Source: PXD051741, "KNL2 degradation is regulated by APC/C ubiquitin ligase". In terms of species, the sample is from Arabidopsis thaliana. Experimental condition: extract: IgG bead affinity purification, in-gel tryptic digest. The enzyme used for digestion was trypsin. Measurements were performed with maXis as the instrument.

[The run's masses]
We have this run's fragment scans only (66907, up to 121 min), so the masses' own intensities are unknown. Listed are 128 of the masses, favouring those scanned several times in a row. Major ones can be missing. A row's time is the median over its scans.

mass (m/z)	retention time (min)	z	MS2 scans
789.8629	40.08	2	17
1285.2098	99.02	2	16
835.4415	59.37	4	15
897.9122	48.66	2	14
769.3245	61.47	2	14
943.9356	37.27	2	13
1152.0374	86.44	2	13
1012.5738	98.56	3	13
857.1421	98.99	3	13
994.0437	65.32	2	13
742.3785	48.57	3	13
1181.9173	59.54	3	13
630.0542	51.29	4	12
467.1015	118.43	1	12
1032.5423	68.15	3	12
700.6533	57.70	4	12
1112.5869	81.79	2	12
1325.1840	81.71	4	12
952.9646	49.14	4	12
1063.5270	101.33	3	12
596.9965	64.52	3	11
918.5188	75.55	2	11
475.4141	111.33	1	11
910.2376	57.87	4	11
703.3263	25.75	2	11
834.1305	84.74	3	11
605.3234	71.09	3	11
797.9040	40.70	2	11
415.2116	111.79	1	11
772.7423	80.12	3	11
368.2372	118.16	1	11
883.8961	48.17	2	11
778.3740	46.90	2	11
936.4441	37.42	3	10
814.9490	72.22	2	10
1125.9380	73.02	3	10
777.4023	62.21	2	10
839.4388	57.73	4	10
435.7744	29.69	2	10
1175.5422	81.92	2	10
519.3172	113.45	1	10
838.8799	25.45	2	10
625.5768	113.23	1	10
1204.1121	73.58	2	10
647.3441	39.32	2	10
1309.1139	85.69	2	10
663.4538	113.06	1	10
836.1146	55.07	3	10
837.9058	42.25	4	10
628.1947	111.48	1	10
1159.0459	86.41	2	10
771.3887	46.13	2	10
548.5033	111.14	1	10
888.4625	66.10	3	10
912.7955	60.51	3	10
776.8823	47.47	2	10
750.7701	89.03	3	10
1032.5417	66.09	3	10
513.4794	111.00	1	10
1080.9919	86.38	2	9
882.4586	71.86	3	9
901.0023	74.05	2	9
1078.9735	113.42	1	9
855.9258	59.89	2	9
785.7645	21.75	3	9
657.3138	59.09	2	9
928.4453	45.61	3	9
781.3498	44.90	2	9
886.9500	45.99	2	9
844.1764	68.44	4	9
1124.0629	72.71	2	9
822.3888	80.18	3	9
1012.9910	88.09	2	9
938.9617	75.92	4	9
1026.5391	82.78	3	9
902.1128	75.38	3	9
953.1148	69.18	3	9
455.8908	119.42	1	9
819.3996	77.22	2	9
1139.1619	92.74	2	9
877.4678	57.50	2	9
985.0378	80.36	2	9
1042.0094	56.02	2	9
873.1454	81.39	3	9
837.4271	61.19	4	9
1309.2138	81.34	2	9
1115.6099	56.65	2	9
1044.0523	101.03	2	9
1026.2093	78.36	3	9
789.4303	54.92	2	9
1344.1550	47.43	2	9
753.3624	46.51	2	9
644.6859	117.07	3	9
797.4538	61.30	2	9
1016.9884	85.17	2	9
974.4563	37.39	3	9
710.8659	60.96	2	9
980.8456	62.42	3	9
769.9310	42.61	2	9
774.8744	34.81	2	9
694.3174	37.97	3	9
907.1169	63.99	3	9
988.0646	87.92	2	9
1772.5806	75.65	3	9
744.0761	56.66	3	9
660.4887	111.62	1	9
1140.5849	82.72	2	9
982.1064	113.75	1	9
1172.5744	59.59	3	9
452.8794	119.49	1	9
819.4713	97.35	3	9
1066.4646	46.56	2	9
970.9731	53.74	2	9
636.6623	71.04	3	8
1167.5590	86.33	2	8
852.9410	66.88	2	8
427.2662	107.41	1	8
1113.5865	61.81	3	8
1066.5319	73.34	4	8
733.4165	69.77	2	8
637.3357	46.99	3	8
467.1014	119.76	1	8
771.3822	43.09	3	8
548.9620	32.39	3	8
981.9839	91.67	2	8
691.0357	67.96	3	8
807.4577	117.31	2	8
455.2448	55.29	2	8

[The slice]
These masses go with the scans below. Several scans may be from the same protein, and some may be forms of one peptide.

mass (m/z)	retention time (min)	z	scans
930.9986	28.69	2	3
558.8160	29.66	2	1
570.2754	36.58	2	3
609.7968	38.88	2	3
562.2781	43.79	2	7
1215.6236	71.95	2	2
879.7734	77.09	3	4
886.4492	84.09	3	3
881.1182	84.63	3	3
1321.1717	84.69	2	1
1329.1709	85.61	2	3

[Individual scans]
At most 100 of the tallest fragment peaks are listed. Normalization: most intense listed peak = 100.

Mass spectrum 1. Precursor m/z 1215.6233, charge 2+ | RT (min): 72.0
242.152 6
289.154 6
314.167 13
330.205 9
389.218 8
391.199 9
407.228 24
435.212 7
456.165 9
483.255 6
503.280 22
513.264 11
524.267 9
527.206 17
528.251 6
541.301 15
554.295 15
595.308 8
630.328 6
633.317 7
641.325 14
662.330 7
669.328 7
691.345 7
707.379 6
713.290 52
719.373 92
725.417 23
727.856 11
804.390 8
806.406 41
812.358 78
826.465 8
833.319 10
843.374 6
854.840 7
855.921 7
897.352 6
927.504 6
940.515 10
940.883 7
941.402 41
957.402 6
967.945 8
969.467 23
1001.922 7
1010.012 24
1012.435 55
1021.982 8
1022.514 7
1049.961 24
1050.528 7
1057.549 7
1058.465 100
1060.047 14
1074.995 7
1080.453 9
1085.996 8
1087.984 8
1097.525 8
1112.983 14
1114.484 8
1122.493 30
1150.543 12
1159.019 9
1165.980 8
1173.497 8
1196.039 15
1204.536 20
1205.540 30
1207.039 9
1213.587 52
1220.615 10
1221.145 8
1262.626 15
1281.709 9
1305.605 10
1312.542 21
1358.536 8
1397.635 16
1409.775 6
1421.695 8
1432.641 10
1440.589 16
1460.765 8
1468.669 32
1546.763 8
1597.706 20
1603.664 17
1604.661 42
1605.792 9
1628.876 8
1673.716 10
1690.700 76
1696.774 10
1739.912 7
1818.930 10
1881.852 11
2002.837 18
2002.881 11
Labelled peaks: y4 (503.280); y6 (691.345); y11 (1262.626); y17 (1818.930); b2 (242.152); b5 (541.301); b7 (725.417); b8 (826.465); b10 (940.515); b13 (1281.709); b17 (1739.912); b5-NH3 (524.267); b6-NH3 (595.308)
Candidates, best first:
* LQDLAALTGGEVITDELGMNLEK - toss-up
Protein: Chaperonin CPN60, mitochondrial (CPN60, P29197), if the peptide is right

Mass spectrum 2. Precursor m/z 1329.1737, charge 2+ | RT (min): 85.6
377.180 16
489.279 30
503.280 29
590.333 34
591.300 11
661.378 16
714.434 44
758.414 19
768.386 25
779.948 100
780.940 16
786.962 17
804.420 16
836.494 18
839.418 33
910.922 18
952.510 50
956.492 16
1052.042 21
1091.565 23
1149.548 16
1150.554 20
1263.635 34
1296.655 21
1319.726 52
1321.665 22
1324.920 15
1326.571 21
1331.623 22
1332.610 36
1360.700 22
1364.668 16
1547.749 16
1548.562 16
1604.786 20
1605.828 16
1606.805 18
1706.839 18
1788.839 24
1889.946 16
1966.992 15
Labelled peaks: none made
Candidates, best first: no confident match

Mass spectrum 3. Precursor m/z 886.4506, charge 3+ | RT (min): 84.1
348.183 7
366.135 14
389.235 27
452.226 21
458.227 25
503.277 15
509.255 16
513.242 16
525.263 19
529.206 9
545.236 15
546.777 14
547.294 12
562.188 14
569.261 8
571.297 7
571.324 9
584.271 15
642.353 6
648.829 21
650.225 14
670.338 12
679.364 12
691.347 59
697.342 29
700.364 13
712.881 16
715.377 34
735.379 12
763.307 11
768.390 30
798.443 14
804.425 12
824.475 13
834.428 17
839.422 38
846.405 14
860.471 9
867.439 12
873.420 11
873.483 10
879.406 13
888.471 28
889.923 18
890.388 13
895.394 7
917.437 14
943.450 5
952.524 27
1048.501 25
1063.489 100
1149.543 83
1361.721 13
Labelled peaks: y3 (389.235); y4 (503.277); y6 (691.347); y7 (804.425); y9 (1048.501); y10 (1149.543); y12 (1361.721); b5 (584.271); b6 (697.342); b7 (768.390); b8 (839.422); b9 (952.524); y8-H2O++ (458.227)
Candidates, best first:
* (ac)-ANLQDLAALTGGEVITDELGMNLEK - likely
Protein: Chaperonin CPN60, mitochondrial (CPN60, P29197), if the peptide is right

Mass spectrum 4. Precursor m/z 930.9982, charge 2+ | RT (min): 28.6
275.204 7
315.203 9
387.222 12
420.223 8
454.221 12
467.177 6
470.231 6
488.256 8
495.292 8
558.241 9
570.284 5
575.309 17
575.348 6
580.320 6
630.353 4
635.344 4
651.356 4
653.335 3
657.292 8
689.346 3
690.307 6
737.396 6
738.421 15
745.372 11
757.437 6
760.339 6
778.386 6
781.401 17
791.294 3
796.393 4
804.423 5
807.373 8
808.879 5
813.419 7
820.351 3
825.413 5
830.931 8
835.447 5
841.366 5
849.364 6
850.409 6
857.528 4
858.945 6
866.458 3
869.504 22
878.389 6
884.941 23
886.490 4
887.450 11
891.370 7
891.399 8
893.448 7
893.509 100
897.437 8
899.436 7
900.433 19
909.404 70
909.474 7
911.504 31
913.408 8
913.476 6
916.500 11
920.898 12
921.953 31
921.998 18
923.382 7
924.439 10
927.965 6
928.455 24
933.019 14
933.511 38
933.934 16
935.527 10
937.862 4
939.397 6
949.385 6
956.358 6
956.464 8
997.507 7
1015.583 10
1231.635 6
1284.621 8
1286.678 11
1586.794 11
Labelled peaks: y2 (275.204); y6 (575.309); y9 (916.500); y10 (1015.583); y12 (1231.635); y15++ (781.401); y16++ (830.931); b4 (387.222); b6 (630.353); b7 (745.372); b12 (1286.678); b16 (1586.794); b9-NH3 (928.455); b12-NH3++ (635.344); prec-H2O++ (921.998)
Candidates, best first:
* VTVSKDDTVILDGAGDKK - near certain
Protein: Chaperonin CPN60, mitochondrial (CPN60, P29197)

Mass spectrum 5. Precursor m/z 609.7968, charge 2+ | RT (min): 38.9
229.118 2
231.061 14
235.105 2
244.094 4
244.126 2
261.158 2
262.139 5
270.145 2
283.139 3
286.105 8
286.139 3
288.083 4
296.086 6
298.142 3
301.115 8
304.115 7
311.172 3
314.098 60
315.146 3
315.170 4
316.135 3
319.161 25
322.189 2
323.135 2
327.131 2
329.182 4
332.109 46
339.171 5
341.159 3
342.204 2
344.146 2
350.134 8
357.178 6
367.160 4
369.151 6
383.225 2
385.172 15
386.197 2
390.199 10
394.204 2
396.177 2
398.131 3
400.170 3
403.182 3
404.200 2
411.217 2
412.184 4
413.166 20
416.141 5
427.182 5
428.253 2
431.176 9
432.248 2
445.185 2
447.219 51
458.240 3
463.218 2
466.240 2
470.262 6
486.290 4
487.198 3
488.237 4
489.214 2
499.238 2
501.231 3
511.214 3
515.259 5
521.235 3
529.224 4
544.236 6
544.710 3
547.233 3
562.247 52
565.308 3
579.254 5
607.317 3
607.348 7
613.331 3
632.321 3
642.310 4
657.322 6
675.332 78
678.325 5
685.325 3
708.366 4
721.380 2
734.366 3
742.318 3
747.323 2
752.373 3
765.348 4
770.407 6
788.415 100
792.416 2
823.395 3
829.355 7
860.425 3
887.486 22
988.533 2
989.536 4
Labelled peaks: y2 (262.139); y3 (319.161); y4 (390.199); y5 (447.219); y6 (562.247); y7 (675.332); y8 (788.415); y9 (887.486); y10 (988.533); b2 (231.061); b3 (332.109); b4 (431.176); y2-H2O (244.126); y6-H2O (544.236); y7-H2O (657.322); y8-H2O (770.407); y8-NH3++ (386.197); b3-H2O (314.098); b4-H2O (413.166); a3 (304.115); a4 (403.182); int. LD (229.118); int. DGA (244.094); int. LDG (286.139); int. DGAG (301.115); int. ILD (342.204); int. LDGA (357.178)
Candidates, best first:
* DDTVILDGAGDK - near certain
Protein: Chaperonin CPN60, mitochondrial (CPN60, P29197)

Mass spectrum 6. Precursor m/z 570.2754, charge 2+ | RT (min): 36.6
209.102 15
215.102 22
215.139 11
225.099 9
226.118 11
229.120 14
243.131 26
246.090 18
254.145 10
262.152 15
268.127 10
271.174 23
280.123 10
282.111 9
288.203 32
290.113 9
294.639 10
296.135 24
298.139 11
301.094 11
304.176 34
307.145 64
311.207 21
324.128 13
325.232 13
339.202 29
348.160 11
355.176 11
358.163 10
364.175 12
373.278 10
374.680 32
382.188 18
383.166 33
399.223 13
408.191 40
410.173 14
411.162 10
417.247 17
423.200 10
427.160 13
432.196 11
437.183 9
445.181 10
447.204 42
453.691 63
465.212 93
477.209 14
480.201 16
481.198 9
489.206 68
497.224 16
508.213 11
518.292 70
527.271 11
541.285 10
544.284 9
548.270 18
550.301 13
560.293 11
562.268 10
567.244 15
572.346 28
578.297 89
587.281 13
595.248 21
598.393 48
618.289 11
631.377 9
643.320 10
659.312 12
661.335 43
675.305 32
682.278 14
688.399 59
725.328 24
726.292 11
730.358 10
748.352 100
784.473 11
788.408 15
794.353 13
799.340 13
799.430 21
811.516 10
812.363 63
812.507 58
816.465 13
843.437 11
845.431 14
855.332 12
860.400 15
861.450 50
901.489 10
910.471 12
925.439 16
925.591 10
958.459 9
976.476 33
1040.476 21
Labelled peaks: y2 (307.145); y3 (408.191); y4 (465.212); y5 (578.297); y6 (725.328); y7 (812.363); y8 (925.439); y9 (1040.476); b2 (215.102); y2-NH3 (290.113); y4-H2O (447.204); y5-H2O (560.293); y6-CH4SO (661.335); y7-H2O (794.353); y8-CH4SO (861.450); y9-CH4SO (976.476); int. LSM(ox) (348.160)
Candidates, best first:
* VDLSM(ox)LGTC(cam)K - near certain
Protein: Chaperonin CPN60, mitochondrial (CPN60, P29197)

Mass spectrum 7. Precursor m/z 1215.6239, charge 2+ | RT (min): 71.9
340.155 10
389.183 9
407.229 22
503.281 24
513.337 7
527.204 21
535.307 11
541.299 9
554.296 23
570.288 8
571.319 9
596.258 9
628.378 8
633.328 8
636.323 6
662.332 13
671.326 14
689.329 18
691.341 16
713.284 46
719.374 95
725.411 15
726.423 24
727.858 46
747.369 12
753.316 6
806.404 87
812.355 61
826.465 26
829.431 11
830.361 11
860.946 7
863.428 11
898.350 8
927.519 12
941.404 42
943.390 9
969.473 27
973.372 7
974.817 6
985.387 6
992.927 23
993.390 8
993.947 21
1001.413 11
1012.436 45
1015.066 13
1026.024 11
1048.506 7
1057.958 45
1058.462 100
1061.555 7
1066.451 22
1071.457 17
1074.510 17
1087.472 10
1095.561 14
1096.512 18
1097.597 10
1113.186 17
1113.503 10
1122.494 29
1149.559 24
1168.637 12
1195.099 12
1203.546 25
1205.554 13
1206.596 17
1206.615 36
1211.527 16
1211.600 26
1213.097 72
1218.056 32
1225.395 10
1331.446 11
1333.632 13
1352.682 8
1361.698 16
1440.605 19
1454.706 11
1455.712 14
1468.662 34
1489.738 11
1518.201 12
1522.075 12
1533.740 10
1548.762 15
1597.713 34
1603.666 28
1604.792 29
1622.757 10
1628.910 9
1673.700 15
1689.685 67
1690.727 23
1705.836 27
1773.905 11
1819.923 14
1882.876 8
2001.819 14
Labelled peaks: y4 (503.281); y6 (691.341); y9 (1048.506); y10 (1149.559); y12 (1361.698); y15 (1604.792); y16 (1705.836); b5 (541.299); b7 (725.411); b8 (826.465); b12 (1168.637); b3-NH3 (340.155); prec-H2O++ (1206.615)
Candidates, best first:
* LQDLAALTGGEVITDELGMNLEK - likely
Protein: Chaperonin CPN60, mitochondrial (CPN60, P29197), if the peptide is right

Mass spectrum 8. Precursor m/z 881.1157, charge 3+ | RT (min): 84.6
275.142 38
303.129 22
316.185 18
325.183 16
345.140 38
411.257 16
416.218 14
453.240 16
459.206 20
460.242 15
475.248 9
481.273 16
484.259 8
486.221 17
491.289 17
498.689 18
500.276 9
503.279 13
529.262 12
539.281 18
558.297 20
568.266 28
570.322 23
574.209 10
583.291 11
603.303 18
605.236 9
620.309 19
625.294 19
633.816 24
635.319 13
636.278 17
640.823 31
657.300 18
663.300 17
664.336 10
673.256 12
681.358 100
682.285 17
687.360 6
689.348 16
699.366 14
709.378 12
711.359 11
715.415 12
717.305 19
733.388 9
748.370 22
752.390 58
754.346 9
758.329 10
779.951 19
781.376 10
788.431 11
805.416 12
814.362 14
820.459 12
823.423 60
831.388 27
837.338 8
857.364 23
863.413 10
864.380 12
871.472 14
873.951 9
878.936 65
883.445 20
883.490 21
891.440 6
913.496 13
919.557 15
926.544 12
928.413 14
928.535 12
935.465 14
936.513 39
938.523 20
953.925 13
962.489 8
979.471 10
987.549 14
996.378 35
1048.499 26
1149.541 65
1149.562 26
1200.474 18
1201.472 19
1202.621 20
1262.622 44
Labelled peaks: y4 (503.279); y9 (1048.499); y10 (1149.541); y11 (1262.622); b3 (325.183); b4 (453.240); b5 (568.266); b6 (681.358); b7 (752.390); b8 (823.423); b9 (936.513); b6-NH3 (664.336); b8-H2O (805.416); int. TGGE (345.140); int. ITDE (459.206)
Candidates, best first:
* (+26)-ANLQDLAALTGGEVITDELGMNLEK - toss-up
Protein: Chaperonin CPN60, mitochondrial (CPN60, P29197), if the peptide is right

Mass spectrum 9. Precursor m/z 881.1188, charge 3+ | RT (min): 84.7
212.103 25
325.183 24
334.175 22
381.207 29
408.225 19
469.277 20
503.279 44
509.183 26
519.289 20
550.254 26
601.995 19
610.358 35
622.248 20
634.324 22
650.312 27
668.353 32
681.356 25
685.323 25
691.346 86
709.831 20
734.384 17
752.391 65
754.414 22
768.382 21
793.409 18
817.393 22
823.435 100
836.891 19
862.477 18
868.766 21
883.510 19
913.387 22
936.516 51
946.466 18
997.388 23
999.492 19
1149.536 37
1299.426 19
Labelled peaks: y4 (503.279); y5 (634.324); y6 (691.346); y10 (1149.536); b2 (212.103); b3 (325.183); b6 (681.356); b7 (752.391); b8 (823.435); b9 (936.516); b5-H2O (550.254); b7-H2O (734.384)
Candidates, best first:
* (+26)-ANLQDLAALTGGEVITDELGMNLEK - long shot
Protein: Chaperonin CPN60, mitochondrial (CPN60, P29197), if the peptide is right

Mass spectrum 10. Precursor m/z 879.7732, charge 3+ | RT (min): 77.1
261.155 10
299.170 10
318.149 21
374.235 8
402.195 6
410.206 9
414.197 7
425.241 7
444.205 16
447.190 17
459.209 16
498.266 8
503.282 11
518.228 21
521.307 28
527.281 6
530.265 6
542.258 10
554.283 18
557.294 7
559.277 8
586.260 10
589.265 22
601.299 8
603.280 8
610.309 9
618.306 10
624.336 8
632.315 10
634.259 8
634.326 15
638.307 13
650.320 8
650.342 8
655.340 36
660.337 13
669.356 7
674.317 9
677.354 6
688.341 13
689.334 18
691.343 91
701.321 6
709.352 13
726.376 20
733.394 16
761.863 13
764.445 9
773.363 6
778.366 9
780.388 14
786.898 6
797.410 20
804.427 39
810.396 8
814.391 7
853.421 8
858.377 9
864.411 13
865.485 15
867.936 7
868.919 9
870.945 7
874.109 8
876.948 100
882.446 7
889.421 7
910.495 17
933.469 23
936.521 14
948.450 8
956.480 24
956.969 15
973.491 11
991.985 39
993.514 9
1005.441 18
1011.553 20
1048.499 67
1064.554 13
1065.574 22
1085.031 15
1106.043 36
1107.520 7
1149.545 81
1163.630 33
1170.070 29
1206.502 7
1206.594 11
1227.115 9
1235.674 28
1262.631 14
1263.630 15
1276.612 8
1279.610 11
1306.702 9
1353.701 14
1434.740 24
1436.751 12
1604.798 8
Labelled peaks: y4 (503.282); y5 (634.326); y6 (691.343); y7 (804.427); y8 (933.469); y9 (1048.499); y10 (1149.545); y11 (1262.631); y16++ (864.411); y18++ (956.480); y19++ (991.985); y21++ (1106.043); y22++ (1170.070); b3 (299.170); b5 (542.258); b6 (655.340); b7 (726.376); b8 (797.410); b9 (910.495); b10 (1011.553); b13 (1276.612); y6-NH3 (674.317); b4-NH3 (410.206); b6-NH3 (638.307); b7-NH3 (709.352); b8-NH3 (780.388); prec-NH3+++ (874.109); int. ITDE (459.209); y11 M+1 (1263.630)
Candidates, best first:
* ANLQDLAALTGGEVITDELGMNLEK with a sodium ion in place of a proton (+21.982 Da); the site is not settled - very likely
Protein: Chaperonin CPN60, mitochondrial (CPN60, P29197)

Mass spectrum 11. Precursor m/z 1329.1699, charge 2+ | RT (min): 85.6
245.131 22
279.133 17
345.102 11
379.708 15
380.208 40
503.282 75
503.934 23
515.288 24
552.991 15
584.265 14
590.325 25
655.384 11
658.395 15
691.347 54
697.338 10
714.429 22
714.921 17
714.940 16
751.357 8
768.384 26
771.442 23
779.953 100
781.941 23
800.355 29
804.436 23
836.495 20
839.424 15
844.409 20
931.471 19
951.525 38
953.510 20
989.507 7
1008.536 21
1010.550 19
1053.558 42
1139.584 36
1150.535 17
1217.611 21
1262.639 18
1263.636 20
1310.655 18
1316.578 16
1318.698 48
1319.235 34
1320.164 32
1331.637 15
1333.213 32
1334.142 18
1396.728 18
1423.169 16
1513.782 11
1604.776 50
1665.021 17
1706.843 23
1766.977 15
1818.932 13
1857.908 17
Labelled peaks: none made
Candidates, best first: none found

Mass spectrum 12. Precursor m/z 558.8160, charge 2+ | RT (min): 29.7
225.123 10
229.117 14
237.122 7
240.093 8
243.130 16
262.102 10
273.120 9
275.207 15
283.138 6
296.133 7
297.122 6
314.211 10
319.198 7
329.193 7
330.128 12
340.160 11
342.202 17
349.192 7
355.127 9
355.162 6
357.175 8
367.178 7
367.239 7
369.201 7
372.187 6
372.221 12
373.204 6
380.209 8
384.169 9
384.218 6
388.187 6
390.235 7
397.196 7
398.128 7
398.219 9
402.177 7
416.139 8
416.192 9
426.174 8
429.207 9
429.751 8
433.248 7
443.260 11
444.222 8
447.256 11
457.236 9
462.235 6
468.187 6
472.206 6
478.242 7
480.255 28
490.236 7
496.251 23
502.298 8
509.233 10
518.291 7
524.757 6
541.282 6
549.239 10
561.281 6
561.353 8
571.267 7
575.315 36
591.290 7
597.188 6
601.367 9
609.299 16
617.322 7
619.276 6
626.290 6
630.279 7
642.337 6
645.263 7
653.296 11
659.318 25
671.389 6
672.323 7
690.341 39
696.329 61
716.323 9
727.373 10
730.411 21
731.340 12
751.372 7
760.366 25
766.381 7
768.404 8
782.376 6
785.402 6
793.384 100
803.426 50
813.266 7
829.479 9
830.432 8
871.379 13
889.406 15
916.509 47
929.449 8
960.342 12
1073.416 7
Relative to scan 4, the neutral mass is about 744.36 Da lighter. The peaks in common include scan 4's y2, y6 and y9.
Labelled peaks: y2 (275.207); y3 (390.235); y4 (447.256); y5 (518.291); y6 (575.315); y7 (690.341); y8 (803.426); y9 (916.509); b3 (314.211); y3-H2O (372.221); y3-NH3 (373.204); int. ILD (342.202); int. LDGA (357.175); int. AGDK (372.187)
Candidates, best first:
* TVILDGAGDKK - near certain
Protein: Chaperonin CPN60, mitochondrial (CPN60, P29197)

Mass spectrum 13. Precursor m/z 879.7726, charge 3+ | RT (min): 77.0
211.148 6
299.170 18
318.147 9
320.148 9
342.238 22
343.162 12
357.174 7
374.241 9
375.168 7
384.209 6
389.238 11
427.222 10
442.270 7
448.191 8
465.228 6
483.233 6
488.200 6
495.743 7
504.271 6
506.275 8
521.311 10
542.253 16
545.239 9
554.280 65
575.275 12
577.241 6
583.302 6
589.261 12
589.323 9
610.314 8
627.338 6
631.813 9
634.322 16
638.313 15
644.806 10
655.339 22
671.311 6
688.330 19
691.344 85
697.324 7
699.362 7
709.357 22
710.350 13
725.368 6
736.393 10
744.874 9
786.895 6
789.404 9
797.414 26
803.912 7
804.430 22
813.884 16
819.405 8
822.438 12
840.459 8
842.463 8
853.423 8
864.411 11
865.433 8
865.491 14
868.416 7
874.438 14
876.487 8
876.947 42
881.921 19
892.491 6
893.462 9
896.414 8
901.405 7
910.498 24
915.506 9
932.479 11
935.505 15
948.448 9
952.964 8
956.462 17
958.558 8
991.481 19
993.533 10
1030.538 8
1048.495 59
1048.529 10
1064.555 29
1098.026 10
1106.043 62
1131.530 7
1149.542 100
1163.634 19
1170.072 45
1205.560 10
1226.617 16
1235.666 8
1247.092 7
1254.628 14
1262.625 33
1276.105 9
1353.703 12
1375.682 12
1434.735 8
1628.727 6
Same precursor as scan 10 and at about the same time. The peaks in common include scan 10's y7, y9, y10, y11, y16++, y18++, y21++ and y22++.
Labelled peaks: y3 (389.238); y5 (634.322); y6 (691.344); y7 (804.430); y9 (1048.495); y10 (1149.542); y10++ (575.275); y11 (1262.625); y11++ (631.813); y15++ (813.884); y16++ (864.411); y18++ (956.462); y20++ (1048.529); y21++ (1106.043); y22++ (1170.072); y23++ (1226.617); b3 (299.170); b5 (542.253); b6 (655.339); b8 (797.414); b9 (910.498); b14 (1375.682); y10-H2O (1131.530); b6-NH3 (638.313); b9-H2O (892.491); b9-NH3 (893.462); b10-H2O (993.533); int. LQD (357.174); int. E(na)VIT (465.228)
Candidates, best first:
* ANLQDLAALTGGEVITDELGMNLEK and a sodium ion in place of a proton (+21.982 Da), position not fixed by the fragments - very likely
Protein: Chaperonin CPN60, mitochondrial (CPN60, P29197)

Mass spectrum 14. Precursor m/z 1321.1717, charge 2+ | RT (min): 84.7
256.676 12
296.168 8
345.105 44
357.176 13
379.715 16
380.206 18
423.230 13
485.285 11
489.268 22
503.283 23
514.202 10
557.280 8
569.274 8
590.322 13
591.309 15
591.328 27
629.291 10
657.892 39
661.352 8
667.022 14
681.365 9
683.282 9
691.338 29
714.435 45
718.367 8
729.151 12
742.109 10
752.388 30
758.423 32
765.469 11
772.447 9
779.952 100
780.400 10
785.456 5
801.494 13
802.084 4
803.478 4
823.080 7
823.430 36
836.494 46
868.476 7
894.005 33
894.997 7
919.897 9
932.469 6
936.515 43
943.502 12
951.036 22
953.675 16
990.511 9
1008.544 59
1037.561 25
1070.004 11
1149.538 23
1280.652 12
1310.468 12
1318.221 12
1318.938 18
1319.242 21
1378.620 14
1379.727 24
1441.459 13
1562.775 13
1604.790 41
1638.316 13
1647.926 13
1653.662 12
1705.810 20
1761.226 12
Labelled peaks: y4 (503.283); y6 (691.338); y10 (1149.538); y15 (1604.790); y16 (1705.810); b6 (681.365); b7 (752.388); b8 (823.430); b9 (936.515); b10 (1037.561); b13 (1280.652); b14 (1379.727); int. LQD (357.176)
Candidates, best first:
* (+26)-ANLQDLAALTGGEVITDELGMNLEK - long shot
Protein: Chaperonin CPN60, mitochondrial (CPN60, P29197), if the peptide is right

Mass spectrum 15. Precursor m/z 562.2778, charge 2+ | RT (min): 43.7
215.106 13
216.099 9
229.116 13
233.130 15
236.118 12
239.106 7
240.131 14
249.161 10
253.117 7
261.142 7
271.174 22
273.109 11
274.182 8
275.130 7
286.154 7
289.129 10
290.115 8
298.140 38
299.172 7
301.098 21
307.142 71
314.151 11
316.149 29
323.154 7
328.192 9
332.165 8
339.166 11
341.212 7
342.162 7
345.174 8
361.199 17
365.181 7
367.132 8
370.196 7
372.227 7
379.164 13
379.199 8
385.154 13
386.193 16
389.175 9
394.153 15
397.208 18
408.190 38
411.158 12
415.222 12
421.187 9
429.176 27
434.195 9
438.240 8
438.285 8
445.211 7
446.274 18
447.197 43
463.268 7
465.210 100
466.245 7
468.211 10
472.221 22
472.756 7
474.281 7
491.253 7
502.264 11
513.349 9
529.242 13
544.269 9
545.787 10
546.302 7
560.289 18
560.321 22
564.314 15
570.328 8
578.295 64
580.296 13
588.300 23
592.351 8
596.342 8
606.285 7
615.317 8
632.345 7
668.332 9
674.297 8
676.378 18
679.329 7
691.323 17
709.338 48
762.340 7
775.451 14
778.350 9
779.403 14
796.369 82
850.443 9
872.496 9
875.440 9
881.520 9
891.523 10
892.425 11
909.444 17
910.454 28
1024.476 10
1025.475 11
Relative to scan 6, this peptide measures about 16.00 Da lighter. Recurring here: that scan's b2, y2, y3, y4 and y5. Shifted by that mass: scan 6's y6 to 709.338, y7 to 796.369, y8 to 909.444, y9 to 1024.476.
Labelled peaks: y2 (307.142); y3 (408.190); y4 (465.210); y5 (578.295); y6 (709.338); y7 (796.369); y8 (909.444); y9 (1024.476); b2 (215.106); b3 (328.192); b4 (415.222); y2-NH3 (290.115); y4-H2O (447.197); y5-H2O (560.289); y6-H2O (691.323); y7-H2O (778.350); y8-NH3 (892.425); b4-H2O (397.208); int. DLS-H2O (298.140); int. LSM-H2O (314.151); int. DLS (316.149); int. LSM (332.165); y9 M+1 (1025.475)
Candidates, best first:
* VDLSMLGTC(cam)K - near certain
Protein: Chaperonin CPN60, mitochondrial (CPN60, P29197)

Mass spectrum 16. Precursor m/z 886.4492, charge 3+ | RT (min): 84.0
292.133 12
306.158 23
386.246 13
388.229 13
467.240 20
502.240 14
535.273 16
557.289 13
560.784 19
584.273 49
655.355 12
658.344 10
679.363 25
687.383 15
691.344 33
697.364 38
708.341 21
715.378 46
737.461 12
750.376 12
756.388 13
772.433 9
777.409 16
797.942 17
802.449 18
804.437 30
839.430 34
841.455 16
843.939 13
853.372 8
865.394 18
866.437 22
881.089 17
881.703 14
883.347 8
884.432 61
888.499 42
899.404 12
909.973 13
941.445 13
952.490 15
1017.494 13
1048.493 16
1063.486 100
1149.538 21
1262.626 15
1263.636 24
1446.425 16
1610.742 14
Labelled peaks: y6 (691.344); y7 (804.437); y8++ (467.240); y9 (1048.493); y10 (1149.538); y11 (1262.626); y17++ (909.973); b5 (584.273); b6 (697.364); b8 (839.430); y24-H2O++ (1263.636); b7-H2O (750.376)
Candidates, best first:
* (ac)-ANLQDLAALTGGEVITDELGMNLEK - long shot
Protein: Chaperonin CPN60, mitochondrial (CPN60, P29197), if the peptide is right

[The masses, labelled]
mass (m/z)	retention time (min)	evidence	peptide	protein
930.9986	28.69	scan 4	VTVSKDDTVILDGAGDKK	CPN60
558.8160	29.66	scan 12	TVILDGAGDKK	CPN60
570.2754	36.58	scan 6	VDLSM(ox)LGTC(cam)K	CPN60
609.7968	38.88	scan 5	DDTVILDGAGDK	CPN60
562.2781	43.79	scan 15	VDLSMLGTC(cam)K	CPN60
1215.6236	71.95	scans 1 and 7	LQDLAALTGGEVITDELGMNLEK (uncertain)	CPN60, if the peptide is right
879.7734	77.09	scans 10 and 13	ANLQDLAALTGGEVITDELGMNLEK plus a sodium ion in place of a proton (+21.982 Da), site not determined	CPN60
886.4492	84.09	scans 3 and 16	(ac)-ANLQDLAALTGGEVITDELGMNLEK (uncertain)	CPN60, if the peptide is right
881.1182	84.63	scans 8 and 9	(+26)-ANLQDLAALTGGEVITDELGMNLEK (only a guess)	CPN60, if the peptide is right
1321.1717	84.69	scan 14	(+26)-ANLQDLAALTGGEVITDELGMNLEK (only a guess)	CPN60, if the peptide is right
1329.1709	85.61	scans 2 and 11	not assigned	-

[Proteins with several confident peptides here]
- Scans 4, 5, 6, 10, 12, 13 and 15: 5 peptides of Chaperonin CPN60, mitochondrial (CPN60, P29197). These scans cover residues 317-351 and 353-370 of its 577 residues. Scans 1, 3, 7, 8, 9, 14 and 16 may belong here too.